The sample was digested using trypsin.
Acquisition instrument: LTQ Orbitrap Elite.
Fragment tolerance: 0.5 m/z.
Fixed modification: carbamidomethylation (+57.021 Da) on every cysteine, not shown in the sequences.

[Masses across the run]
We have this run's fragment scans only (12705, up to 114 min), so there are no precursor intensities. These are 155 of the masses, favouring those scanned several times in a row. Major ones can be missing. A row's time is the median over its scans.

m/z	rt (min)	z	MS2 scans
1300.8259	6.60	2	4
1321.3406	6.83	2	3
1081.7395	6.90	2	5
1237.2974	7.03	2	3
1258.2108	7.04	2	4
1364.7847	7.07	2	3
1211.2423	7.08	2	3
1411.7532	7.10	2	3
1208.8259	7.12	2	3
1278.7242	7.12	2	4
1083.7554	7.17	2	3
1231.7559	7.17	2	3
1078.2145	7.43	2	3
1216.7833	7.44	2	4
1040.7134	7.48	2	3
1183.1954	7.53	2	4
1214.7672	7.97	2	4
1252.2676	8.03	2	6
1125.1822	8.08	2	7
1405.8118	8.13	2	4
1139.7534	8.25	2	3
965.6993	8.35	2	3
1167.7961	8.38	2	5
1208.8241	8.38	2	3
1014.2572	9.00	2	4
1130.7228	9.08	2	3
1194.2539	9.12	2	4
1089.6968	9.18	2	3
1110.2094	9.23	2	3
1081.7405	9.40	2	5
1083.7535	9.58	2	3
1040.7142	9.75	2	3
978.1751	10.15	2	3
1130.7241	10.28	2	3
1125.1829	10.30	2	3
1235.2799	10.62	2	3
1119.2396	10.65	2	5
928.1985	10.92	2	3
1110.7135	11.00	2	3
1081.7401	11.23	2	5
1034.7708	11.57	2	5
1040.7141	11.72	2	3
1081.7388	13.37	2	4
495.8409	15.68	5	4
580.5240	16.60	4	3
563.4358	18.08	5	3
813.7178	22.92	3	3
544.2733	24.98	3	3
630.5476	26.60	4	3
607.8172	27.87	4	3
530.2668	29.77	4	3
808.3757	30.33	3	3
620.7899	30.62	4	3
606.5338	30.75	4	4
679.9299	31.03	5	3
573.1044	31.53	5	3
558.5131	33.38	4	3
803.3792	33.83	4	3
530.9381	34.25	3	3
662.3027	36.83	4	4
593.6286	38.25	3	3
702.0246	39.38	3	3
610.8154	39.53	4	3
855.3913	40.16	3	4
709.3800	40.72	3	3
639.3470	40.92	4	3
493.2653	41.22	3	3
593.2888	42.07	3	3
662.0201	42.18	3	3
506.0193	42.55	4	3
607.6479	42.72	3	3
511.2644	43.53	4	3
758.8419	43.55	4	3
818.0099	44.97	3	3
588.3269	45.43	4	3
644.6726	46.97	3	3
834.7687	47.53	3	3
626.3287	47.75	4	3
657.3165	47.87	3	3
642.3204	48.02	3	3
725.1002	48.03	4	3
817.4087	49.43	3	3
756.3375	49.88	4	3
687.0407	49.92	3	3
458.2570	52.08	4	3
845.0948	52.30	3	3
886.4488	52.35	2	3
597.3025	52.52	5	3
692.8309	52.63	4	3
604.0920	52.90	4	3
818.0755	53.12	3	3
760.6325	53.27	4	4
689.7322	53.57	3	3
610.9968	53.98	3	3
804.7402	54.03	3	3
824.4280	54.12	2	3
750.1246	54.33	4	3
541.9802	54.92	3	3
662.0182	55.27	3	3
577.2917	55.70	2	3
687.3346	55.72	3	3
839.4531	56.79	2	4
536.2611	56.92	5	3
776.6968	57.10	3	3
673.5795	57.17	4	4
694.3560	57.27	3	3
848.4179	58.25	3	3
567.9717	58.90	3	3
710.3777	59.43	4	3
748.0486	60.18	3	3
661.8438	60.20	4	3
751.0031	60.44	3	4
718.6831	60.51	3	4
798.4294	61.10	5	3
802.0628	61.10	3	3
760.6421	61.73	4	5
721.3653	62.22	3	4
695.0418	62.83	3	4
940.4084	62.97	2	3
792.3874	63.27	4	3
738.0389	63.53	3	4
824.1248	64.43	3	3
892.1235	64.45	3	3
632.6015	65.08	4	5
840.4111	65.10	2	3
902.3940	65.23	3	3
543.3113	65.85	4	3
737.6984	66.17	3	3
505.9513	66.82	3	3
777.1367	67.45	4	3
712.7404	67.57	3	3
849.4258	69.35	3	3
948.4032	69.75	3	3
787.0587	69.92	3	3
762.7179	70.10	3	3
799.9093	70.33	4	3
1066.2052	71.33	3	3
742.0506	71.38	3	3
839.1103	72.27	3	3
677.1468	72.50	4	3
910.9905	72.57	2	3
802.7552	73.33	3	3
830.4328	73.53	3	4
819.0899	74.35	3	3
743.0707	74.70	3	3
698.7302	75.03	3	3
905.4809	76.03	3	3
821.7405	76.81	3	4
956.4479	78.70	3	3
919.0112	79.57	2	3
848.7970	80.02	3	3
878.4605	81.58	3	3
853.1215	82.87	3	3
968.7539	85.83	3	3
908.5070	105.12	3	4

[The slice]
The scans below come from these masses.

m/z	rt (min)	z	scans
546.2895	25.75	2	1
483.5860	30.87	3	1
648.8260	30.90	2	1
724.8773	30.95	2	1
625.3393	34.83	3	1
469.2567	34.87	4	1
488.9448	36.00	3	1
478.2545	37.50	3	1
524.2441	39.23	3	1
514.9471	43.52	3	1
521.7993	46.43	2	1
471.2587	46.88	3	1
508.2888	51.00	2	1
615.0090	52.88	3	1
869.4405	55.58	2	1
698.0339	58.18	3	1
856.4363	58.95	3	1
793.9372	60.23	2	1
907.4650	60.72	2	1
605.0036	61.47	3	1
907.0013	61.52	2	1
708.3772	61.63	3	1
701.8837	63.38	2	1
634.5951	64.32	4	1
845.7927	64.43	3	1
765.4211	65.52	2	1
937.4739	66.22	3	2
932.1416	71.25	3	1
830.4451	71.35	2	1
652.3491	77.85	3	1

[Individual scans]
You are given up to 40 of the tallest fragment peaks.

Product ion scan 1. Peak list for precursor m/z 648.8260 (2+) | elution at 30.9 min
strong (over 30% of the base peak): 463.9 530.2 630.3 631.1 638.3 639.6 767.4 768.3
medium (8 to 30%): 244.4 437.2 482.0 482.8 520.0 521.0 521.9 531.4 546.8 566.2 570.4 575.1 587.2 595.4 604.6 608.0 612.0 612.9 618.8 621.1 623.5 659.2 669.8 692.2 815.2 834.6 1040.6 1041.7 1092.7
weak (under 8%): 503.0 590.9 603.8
Proposed sequence: AGKPQGVEPLDGE
Confidence: very high, 99%
Marked peaks:
530.2 → y5
546.8 → b11++
638.3 → b7
639.6 → precursor-H2O++
659.2 → y6
767.4 → b8
768.3 → b8 isotope
1040.6 → y10
1092.7 → b11

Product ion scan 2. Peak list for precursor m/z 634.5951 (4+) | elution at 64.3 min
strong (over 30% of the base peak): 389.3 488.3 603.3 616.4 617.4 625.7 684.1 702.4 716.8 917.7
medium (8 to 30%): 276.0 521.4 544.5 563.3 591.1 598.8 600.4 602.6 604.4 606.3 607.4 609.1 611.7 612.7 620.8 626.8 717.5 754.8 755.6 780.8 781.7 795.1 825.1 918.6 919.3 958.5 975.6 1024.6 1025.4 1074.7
Proposed sequence: FVALSSKDRFPALQSGEVDVLTR
Confidence: high, 90%
Marked peaks:
276.0 → y2
389.3 → y3
488.3 → y4
603.3 → y5
604.4 → y5 isotope
609.1 → y11++
702.4 → y6
716.8 → b13++ or b20+++
780.8 → b14++
917.7 → b17++
975.6 → y9
1024.6 → b19++

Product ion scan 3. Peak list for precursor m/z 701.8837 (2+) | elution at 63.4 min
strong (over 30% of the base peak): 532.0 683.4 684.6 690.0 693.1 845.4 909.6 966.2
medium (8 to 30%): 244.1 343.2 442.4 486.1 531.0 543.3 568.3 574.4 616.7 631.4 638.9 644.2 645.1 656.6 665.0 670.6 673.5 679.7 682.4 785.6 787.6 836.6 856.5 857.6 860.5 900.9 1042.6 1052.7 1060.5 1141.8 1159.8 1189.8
Proposed sequence: VNFDAAELTVVPK
Confidence: very high, 99%
Marked peaks:
244.1 → y2
343.2 → y3 or b3-H2O
442.4 → y4
543.3 → y5
656.6 → y6
693.1 → precursor-H2O++
785.6 → y7
856.5 → y8
860.5 → b8
1042.6 → y10
1060.5 → b10
1141.8 → b11-H2O
1159.8 → b11
1189.8 → y11

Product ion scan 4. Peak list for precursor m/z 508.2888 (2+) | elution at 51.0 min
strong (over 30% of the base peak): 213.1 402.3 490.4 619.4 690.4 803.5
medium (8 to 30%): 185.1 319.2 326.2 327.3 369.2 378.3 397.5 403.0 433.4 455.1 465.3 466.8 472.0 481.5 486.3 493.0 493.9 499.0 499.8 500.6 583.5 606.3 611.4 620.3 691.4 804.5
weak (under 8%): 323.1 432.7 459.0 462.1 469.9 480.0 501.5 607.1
Proposed sequence: VLIAWNGSR
Confidence: very high, 99%
Marked peaks:
185.1 → a2
213.1 → b2
319.2 → y3
326.2 → b3
397.5 → b4
402.3 → y7++
433.4 → y4
459.0 → y8++
583.5 → b5
619.4 → y5
620.3 → y5 isotope
690.4 → y6
691.4 → y6 isotope
803.5 → y7
804.5 → y7 isotope

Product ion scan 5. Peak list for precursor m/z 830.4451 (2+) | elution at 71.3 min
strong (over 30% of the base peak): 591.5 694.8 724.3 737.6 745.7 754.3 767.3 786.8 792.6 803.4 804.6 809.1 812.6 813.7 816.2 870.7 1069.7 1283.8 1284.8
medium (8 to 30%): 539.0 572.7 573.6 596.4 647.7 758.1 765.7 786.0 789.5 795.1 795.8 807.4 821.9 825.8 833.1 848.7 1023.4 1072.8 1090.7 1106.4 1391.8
Proposed sequence: no confident match

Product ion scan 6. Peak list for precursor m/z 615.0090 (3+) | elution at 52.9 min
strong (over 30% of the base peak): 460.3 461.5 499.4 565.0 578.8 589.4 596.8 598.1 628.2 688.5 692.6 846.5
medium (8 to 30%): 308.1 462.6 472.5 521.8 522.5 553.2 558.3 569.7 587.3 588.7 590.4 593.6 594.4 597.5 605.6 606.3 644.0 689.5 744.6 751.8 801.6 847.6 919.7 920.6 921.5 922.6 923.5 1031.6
Proposed sequence: YVRVNDVPVLVEPSTR
Confidence: high, 90%
Marked peaks:
460.3 → y4
472.5 → b8++
499.4 → y9++
521.8 → b9++
578.8 → b10++
589.4 → y5
590.4 → y5 isotope
597.5 → y11-H2O++
606.3 → y11++
628.2 → b11++
688.5 → y6
689.5 → y6 isotope
692.6 → b12++
801.6 → y7
846.5 → b7
847.6 → b7 isotope

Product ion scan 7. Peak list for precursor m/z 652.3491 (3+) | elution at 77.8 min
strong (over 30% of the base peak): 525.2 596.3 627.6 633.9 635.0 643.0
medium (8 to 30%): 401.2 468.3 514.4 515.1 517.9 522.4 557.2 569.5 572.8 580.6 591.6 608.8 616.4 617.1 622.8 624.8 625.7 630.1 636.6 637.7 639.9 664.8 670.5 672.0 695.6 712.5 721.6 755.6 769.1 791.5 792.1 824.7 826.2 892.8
Proposed sequence: GPFVIIFQQTEVAGYSAK
Confidence: very high, 99%
Marked peaks:
401.2 → b4
468.3 → y4
514.4 → b5
525.2 → y5
591.6 → y11++
596.3 → y6
627.6 → b6
695.6 → y7
721.6 → y13++
824.7 → y8
826.2 → b15++

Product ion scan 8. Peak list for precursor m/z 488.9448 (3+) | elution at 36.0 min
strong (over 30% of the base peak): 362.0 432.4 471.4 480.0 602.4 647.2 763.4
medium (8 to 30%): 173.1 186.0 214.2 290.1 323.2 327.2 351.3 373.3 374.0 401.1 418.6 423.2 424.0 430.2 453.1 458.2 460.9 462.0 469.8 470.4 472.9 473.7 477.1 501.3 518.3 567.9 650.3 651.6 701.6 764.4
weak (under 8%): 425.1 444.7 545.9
Proposed sequence: ATGGVHGALVTAVSPK
Confidence: very high, 99%
Marked peaks:
173.1 → b2
351.3 → y7++
430.2 → y4
432.4 → b10++
501.3 → y5
518.3 → b12++
567.9 → b13++
602.4 → y6
647.2 → y14++
701.6 → y7

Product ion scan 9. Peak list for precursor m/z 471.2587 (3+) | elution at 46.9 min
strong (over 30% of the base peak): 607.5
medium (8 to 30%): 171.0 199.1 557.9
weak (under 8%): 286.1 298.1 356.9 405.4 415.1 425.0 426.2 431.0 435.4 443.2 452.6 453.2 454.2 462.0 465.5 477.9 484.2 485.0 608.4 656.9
Proposed sequence: VVVFYTEVDGKR
Confidence: high, 90%
Marked peaks:
171.0 → a2
199.1 → b2
298.1 → b3
405.4 → y10+++
557.9 → y9++
607.5 → y10++
656.9 → y11++

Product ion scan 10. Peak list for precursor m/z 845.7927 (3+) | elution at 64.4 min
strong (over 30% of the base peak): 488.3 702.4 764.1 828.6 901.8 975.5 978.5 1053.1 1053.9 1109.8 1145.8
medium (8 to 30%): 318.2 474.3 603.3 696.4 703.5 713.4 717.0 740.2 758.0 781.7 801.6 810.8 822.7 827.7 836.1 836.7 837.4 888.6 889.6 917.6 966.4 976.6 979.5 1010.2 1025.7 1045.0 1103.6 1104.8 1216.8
The same neutral mass as scan 2, in a different charge state and at about the same time. Recurring here: scan 2's b17++, y4, y5, y6 and y9.
Proposed sequence: FVALSSKDRFPALQSGEVDVLTR
Confidence: very high, 99%
Marked peaks:
318.2 → b3
488.3 → y4
603.3 → y5
702.4 → y6
717.0 → b13++
740.2 → y20+++
764.1 → y21+++
888.6 → y8
901.8 → y16++
917.6 → b17++
975.5 → y9
976.6 → y9 isotope
1053.1 → y19++
1103.6 → y10
1109.8 → y20++
1216.8 → y11

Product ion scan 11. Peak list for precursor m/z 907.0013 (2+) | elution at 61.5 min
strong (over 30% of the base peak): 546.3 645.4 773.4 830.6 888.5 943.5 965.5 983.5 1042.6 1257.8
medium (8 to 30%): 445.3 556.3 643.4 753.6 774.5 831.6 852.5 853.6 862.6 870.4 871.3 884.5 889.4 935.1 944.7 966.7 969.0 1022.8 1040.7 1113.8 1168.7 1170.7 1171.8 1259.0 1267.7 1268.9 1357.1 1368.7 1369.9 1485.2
Proposed sequence: GASIGAVSGAVIGGAVTGNVR
Confidence: very high, 99%
Marked peaks:
445.3 → y4
546.3 → y5
556.3 → b7
643.4 → b8
645.4 → y6
773.4 → y8
774.5 → y8 isotope
830.6 → y9
831.6 → y9 isotope
852.5 → b11-H2O
853.6 → b11-H2O isotope
870.4 → b11
943.5 → y10
944.7 → y10 isotope
965.5 → b12-H2O
966.7 → b12-H2O isotope
983.5 → b12
1040.7 → b13
1042.6 → y11
1113.8 → y12
1168.7 → b15
1170.7 → y13
1257.8 → y14
1267.7 → b16
1368.7 → b17

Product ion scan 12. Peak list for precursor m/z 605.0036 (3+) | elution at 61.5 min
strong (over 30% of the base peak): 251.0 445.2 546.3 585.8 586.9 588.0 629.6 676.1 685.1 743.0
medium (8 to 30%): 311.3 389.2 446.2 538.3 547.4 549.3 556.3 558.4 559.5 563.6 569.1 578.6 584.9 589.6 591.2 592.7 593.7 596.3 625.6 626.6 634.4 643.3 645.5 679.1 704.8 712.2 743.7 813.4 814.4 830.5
Same neutral mass as scan 11, in a different charge state and at about the same time. The peaks in common include that scan's b7, b8, y4, y5, y6 and y9.
Proposed sequence: GASIGAVSGAVIGGAVTGNVR
Confidence: high, 90%
Marked peaks:
445.2 → y4
446.2 → y4 isotope
538.3 → b7-H2O
546.3 → y5
547.4 → y5 isotope
549.3 → b14++
556.3 → b7
584.9 → b15++
585.8 → y13++
629.6 → y14++
634.4 → b16++
643.3 → b8
645.5 → y6
676.1 → b17-H2O++
679.1 → y15++
685.1 → b17++
743.0 → y17++
813.4 → y9-NH3
830.5 → y9

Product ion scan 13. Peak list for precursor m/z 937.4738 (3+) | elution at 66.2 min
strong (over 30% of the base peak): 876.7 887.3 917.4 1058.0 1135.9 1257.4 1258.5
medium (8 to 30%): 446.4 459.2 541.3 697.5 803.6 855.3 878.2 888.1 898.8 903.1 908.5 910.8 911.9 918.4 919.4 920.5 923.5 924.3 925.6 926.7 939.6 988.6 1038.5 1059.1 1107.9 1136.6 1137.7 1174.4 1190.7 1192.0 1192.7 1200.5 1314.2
Proposed sequence: ALIDQGVDILTQHTDTTAPM(+15.99)QVAAER
Confidence: high, 90%
Marked peaks:
446.4 → y4
541.3 → b5
697.5 → b7
878.2 → y16-H2O++
887.3 → y16++
903.1 → b17-H2O++
917.4 → y8
918.4 → y8 isotope
925.6 → b9
926.7 → b9 isotope
988.6 → y9
1038.5 → b10
1058.0 → y19++
1135.9 → y21++
1190.7 → y11
1257.4 → y23++

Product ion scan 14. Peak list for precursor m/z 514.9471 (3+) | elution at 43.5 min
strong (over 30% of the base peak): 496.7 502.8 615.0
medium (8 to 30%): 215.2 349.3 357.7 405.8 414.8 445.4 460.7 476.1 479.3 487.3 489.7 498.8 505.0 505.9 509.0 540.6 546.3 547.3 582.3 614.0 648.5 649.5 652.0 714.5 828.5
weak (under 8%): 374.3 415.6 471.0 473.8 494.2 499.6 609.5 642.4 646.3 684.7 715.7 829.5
Proposed sequence: VGTLRWDPATAQAR with an M+1 precursor
Confidence: very high, 99%
Marked peaks:
357.7 → y7++ or b6++
374.3 → y3
405.8 → b7-H2O++
414.8 → b7++
445.4 → y4
498.8 → b9++
540.6 → b10-H2O++
546.3 → y5
547.3 → y5 isotope
714.5 → y7
828.5 → b7

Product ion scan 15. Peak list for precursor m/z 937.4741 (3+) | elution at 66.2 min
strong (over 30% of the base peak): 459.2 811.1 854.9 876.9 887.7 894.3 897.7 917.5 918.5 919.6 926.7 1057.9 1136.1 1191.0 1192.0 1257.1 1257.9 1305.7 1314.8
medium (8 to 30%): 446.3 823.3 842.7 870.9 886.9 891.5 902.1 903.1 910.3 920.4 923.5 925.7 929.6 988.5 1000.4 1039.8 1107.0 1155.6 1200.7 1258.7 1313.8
The same precursor as scan 13 and at about the same time. Recurring here: scan 13's b9, y4, y8, y9, y16++, y19++ and y23++.
Proposed sequence: ALIDQGVDILTQHTDTTAPM(+15.99)QVAAER
Confidence: high, 90%
Marked peaks:
446.3 → y4
459.2 → y8++
811.1 → b15++
886.9 → y16++
917.5 → y8
918.5 → y8 isotope
925.7 → b9
988.5 → y9
1000.4 → y18++
1057.9 → y19++
1107.0 → y20++
1257.1 → y23++
1305.7 → y12
1313.8 → y24++

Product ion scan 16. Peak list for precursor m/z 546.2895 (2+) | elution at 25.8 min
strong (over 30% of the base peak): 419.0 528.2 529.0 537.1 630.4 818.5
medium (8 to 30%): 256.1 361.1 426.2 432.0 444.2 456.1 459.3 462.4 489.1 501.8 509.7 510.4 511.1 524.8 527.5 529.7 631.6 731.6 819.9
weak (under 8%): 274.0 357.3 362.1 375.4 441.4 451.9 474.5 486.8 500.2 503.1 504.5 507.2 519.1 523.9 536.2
Proposed sequence: SSVSTPASSLR
Confidence: very high, 99%
Marked peaks:
256.1 → b3-H2O
357.3 → y3-H2O
375.4 → y3
444.2 → b5-H2O or y4-H2O
459.3 → y9++
462.4 → y4
537.1 → precursor-H2O++
630.4 → y6
631.6 → y6 isotope
731.6 → y7
818.5 → y8

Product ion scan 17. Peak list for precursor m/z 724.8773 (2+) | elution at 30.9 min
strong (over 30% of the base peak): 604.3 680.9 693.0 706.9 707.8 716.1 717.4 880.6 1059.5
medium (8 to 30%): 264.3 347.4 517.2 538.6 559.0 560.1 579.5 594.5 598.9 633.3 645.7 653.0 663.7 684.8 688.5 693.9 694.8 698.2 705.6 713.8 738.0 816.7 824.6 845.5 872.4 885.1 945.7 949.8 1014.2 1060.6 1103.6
Proposed sequence: M(+15.99)NKNELVSAVAEK
Confidence: very high, 99%
Marked peaks:
347.4 → y3
517.2 → y5
594.5 → y11++
604.3 → y6
633.3 → b5
716.1 → precursor-H2O++
816.7 → y8
845.5 → b7
945.7 → y9
1059.5 → y10
1060.6 → y10 isotope

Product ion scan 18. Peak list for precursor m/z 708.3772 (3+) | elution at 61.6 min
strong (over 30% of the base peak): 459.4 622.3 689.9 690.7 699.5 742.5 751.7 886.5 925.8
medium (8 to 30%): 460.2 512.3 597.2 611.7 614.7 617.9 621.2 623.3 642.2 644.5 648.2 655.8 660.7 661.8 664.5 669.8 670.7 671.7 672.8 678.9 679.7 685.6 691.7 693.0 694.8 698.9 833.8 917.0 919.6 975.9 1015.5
Proposed sequence: SGEPLLKVQGVETYYGNIR
Confidence: high, 90%
Marked peaks:
459.4 → y4
597.2 → b6
622.3 → y5
623.3 → y5 isotope
669.8 → b13++
679.7 → y18+++
742.5 → b14-H2O++
751.7 → b14++
886.5 → y7
925.8 → y16++
1015.5 → y8

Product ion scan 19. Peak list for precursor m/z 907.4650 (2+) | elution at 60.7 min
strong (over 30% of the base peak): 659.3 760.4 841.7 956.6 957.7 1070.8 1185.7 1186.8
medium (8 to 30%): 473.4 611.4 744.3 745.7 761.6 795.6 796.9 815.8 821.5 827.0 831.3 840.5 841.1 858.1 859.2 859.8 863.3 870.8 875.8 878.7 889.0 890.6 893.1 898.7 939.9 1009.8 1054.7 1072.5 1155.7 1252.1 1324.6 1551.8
Proposed sequence: TALDDIDNPVTGENIVK
Confidence: very high, 99%
Marked peaks:
473.4 → y4
611.4 → b6-H2O
659.3 → y6
744.3 → b7
760.4 → y7
761.6 → y7 isotope
821.5 → y15++
840.5 → b8-H2O
859.8 → y8
898.7 → precursor-H2O++
956.6 → y9
957.7 → y9 isotope
1054.7 → b10
1070.8 → y10
1155.7 → b11
1185.7 → y11
1324.6 → b13-NH3
1551.8 → b15-NH3

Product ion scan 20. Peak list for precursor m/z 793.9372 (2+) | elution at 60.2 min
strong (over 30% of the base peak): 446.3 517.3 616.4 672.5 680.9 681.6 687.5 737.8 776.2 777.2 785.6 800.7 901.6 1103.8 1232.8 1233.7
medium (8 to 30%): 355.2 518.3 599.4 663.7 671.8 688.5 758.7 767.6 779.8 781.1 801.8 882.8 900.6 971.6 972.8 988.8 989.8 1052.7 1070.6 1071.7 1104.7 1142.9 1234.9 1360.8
Proposed sequence: ILQEDSTLAVADLAK
Confidence: very high, 99%
Marked peaks:
355.2 → b3
446.3 → y4
517.3 → y5
518.3 → y5 isotope
599.4 → b5
616.4 → y6
680.9 → y13++
687.5 → y7
688.5 → y7 isotope
737.8 → y14++
800.7 → y8
801.8 → y8 isotope
900.6 → b8
901.6 → y9
971.6 → b9
988.8 → y10
989.8 → y10 isotope
1052.7 → b10-H2O
1070.6 → b10
1103.8 → y11
1104.7 → y11 isotope
1232.8 → y12
1233.7 → y12 isotope
1360.8 → y13

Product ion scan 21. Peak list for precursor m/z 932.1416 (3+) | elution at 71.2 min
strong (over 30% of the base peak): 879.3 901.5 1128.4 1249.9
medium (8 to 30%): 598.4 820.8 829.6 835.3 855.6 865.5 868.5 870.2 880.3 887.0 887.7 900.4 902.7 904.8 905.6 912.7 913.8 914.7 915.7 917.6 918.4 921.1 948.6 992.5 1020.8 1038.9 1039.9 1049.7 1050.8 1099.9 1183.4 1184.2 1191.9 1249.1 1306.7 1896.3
Compared with scan 13, this peptide measures about 16.00 Da lighter. Shifted by that mass, divided by the ion's charge: that scan's y8 to 901.5, y16++ to 879.3, y19++ to 1049.7, y23++ to 1249.1.
Proposed sequence: ALIDQGVDILTQHTDTTAPMQVAAER
Confidence: high, 90%
Marked peaks:
598.4 → b6
870.2 → y16-H2O++
879.3 → y16++
901.5 → y8
902.7 → y8 isotope
992.5 → y18++
1049.7 → y19++
1191.9 → y22++
1249.1 → y23++

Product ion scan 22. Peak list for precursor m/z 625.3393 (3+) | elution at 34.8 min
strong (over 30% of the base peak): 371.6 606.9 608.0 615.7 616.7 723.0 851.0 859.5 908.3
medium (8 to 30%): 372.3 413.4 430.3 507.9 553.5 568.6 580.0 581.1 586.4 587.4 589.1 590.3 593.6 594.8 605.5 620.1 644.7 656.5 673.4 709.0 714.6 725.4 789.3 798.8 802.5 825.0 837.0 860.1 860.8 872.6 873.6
Proposed sequence: RAAATRDFLASQGVPASR
Confidence: high, 90%
Marked peaks:
430.3 → y4
581.1 → b11++
586.4 → y6
587.4 → y6 isotope
673.4 → b13++
714.6 → y7
723.0 → b14++
725.4 → b7-NH3
859.5 → y17++
872.6 → y9
873.6 → y9 isotope

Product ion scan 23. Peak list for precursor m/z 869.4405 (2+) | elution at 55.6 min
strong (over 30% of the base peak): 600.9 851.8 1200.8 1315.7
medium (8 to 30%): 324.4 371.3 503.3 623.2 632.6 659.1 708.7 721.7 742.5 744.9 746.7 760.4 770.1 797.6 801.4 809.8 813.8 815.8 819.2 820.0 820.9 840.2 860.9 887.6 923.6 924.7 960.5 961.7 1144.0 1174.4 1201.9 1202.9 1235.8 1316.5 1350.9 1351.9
Proposed sequence: (-17.03)-QVLVDGGYYKEDQLK
Confidence: very high, 99%
Marked peaks:
324.4 → b3
503.3 → y4
600.9 → y10++
632.6 → y5
760.4 → y6
797.6 → b8-H2O
815.8 → b8
860.9 → precursor-H2O++
923.6 → y7
960.5 → b9-H2O
961.7 → b9-NH3
1144.0 → y9
1200.8 → y10
1201.9 → y10 isotope
1235.8 → b11
1315.7 → y11
1316.5 → y11 isotope
1350.9 → b12
1351.9 → b12 isotope

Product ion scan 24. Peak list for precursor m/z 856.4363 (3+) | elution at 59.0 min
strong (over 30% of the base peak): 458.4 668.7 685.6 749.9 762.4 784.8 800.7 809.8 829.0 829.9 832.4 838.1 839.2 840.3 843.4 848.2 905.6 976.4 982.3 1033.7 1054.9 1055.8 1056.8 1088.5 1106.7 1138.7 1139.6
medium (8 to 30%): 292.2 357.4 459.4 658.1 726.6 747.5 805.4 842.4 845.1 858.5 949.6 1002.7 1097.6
Proposed sequence: YQTGDVKLPDDVGETTYQVTPLK
Confidence: high, 90%
Marked peaks:
292.2 → b2
357.4 → y3
458.4 → y4
668.7 → y12++ or y18+++
685.6 → y6
832.4 → y15++
905.6 → b8
949.6 → y8
1055.8 → b19++
1088.5 → y20++
1138.7 → y21++

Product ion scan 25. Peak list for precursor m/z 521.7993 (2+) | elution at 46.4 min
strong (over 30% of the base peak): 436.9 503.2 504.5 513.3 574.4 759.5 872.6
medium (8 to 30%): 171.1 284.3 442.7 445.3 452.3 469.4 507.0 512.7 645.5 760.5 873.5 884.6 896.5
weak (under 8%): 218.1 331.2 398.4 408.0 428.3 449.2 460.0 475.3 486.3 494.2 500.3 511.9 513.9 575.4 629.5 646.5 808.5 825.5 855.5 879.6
Proposed sequence: GILNAENLAK
Confidence: very high, 99%
Marked peaks:
171.1 → b2
218.1 → y2
284.3 → b3
331.2 → y3
398.4 → b4
428.3 → y4-NH3
436.9 → y8++
445.3 → y4
452.3 → b5-NH3
469.4 → b5
512.7 → precursor-H2O++
574.4 → y5
575.4 → y5 isotope
645.5 → y6
646.5 → y6 isotope
759.5 → y7
760.5 → y7 isotope
808.5 → b8-NH3
825.5 → b8
855.5 → y8-NH3
872.6 → y8
873.5 → y8 isotope
879.6 → b9-NH3
896.5 → b9

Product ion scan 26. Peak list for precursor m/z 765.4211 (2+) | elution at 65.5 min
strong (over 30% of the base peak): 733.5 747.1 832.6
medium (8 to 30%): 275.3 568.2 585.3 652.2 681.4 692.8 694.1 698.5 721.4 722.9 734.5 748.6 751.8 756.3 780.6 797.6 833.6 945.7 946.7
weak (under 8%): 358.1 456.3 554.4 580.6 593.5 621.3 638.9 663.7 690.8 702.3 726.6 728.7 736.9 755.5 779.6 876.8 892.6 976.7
Proposed sequence: AGVNNEIVPFTLGAK
Confidence: high, 90%
Marked peaks:
275.3 → y3
456.3 → b5
568.2 → b6-NH3
585.3 → b6
652.2 → y12++
681.4 → b7-NH3
698.5 → b7
733.5 → y7
734.5 → y7 isotope
779.6 → b8-H2O
797.6 → b8
832.6 → y8
833.6 → y8 isotope
945.7 → y9

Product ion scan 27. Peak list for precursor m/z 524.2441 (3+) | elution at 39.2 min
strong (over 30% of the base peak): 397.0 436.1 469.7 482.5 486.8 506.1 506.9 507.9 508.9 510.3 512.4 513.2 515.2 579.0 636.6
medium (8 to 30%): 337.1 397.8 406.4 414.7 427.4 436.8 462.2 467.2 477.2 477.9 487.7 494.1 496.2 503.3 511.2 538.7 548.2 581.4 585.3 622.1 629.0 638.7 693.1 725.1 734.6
Proposed sequence: EGLDLATHGEAAYHS
Confidence: very high, 99%
Marked peaks:
436.1 → y8++
477.2 → y4
486.8 → y9++
512.4 → b10++
548.2 → y5
579.0 → y11++
636.6 → y12++
693.1 → y13++

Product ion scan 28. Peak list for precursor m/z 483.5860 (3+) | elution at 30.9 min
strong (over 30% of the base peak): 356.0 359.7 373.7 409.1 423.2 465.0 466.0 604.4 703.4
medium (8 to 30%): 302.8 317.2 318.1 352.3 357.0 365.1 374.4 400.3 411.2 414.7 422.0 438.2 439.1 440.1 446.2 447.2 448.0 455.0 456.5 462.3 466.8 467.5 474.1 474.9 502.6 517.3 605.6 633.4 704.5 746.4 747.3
Same neutral mass as scan 17, in a different charge state and at about the same time. Recurring here: that scan's b5, y5 and y6.
Proposed sequence: M(+15.99)NKNELVSAVAEK
Confidence: high, 90%
Marked peaks:
302.8 → y6++
317.2 → b5++
352.3 → y7++
373.7 → b6++
409.1 → y8++
423.2 → b7++
446.2 → y4
502.6 → b9++
517.3 → y5
604.4 → y6
633.4 → b5
703.4 → y7
704.5 → y7 isotope
746.4 → b6
747.3 → b6 isotope

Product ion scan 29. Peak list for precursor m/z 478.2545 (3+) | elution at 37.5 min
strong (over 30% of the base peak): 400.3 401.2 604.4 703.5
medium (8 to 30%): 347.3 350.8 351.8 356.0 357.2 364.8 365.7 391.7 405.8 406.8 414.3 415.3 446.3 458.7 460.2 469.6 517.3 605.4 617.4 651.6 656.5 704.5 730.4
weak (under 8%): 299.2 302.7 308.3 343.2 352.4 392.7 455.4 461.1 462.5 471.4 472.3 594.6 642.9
Against scan 28, the neutral mass is about 15.99 Da lighter. The peaks in common include that scan's y4, y5, y6, y6++, y7 and y7++. Shifted by that mass, divided by the ion's charge: scan 28's b5 to 617.4, b6 to 730.4, b6++ to 365.7, b7++ to 415.3.
Proposed sequence: MNKNELVSAVAEK
Confidence: very high, 99%
Marked peaks:
302.7 → y6++
347.3 → y3
352.4 → y7++
365.7 → b6++
415.3 → b7++
446.3 → y4
458.7 → b8++
517.3 → y5
594.6 → y11++
604.4 → y6
605.4 → y6 isotope
617.4 → b5
651.6 → y12++
703.5 → y7
704.5 → y7 isotope
730.4 → b6

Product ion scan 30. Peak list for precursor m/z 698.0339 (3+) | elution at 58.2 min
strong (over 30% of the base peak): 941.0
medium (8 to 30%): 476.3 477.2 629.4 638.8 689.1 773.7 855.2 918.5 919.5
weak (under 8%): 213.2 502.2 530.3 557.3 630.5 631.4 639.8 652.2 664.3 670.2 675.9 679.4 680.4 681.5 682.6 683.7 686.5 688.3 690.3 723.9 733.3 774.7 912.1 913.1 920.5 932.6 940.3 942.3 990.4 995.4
Proposed sequence: LVGNYGEVFDRNVGAGSPLK
Confidence: very high, 99%
Marked peaks:
213.2 → b2
530.3 → b5-NH3
629.4 → y7
630.5 → y7 isotope
680.4 → y13++
733.3 → b7
773.7 → y15++
855.2 → y16++
912.1 → y17++
940.3 → y18++

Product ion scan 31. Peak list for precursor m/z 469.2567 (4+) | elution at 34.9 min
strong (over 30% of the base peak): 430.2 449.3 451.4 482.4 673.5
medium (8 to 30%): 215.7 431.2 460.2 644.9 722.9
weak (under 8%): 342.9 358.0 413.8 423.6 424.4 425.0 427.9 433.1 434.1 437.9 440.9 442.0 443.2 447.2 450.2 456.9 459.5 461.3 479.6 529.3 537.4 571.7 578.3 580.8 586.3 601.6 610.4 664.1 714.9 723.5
The same neutral mass as scan 22, at another charge and at about the same time. Shared peaks include that scan's b11++, b13++, b14++, y4 and y6.
Proposed sequence: RAAATRDFLASQGVPASR
Confidence: high, 90%
Marked peaks:
215.7 → y4++
430.2 → y4
431.2 → y4 isotope
449.3 → b13+++
482.4 → b14+++
529.3 → y5
537.4 → b10++
580.8 → b11++
586.3 → y6
644.9 → b12++
673.5 → b13++
722.9 → b14++

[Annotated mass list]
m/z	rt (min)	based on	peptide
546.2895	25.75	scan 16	SSVSTPASSLR
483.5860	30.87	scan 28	M(+15.99)NKNELVSAVAEK
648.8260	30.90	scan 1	AGKPQGVEPLDGE
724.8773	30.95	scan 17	M(+15.99)NKNELVSAVAEK
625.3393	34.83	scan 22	RAAATRDFLASQGVPASR
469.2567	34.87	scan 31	RAAATRDFLASQGVPASR
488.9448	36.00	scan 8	ATGGVHGALVTAVSPK
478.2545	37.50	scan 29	MNKNELVSAVAEK
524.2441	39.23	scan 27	EGLDLATHGEAAYHS
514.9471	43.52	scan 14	VGTLRWDPATAQAR with an M+1 precursor
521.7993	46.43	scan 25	GILNAENLAK
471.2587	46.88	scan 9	VVVFYTEVDGKR
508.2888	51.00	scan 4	VLIAWNGSR
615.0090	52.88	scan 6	YVRVNDVPVLVEPSTR
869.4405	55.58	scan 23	(-17.03)-QVLVDGGYYKEDQLK
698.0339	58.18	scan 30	LVGNYGEVFDRNVGAGSPLK
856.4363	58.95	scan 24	YQTGDVKLPDDVGETTYQVTPLK
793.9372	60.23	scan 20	ILQEDSTLAVADLAK
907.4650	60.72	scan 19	TALDDIDNPVTGENIVK
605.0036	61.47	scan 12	GASIGAVSGAVIGGAVTGNVR
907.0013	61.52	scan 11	GASIGAVSGAVIGGAVTGNVR
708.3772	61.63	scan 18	SGEPLLKVQGVETYYGNIR
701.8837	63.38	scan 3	VNFDAAELTVVPK
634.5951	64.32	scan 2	FVALSSKDRFPALQSGEVDVLTR
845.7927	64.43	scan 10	FVALSSKDRFPALQSGEVDVLTR
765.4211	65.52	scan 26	AGVNNEIVPFTLGAK
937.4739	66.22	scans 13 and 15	ALIDQGVDILTQHTDTTAPM(+15.99)QVAAER
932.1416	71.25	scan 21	ALIDQGVDILTQHTDTTAPMQVAAER
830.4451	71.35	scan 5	unassigned
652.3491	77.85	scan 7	GPFVIIFQQTEVAGYSAK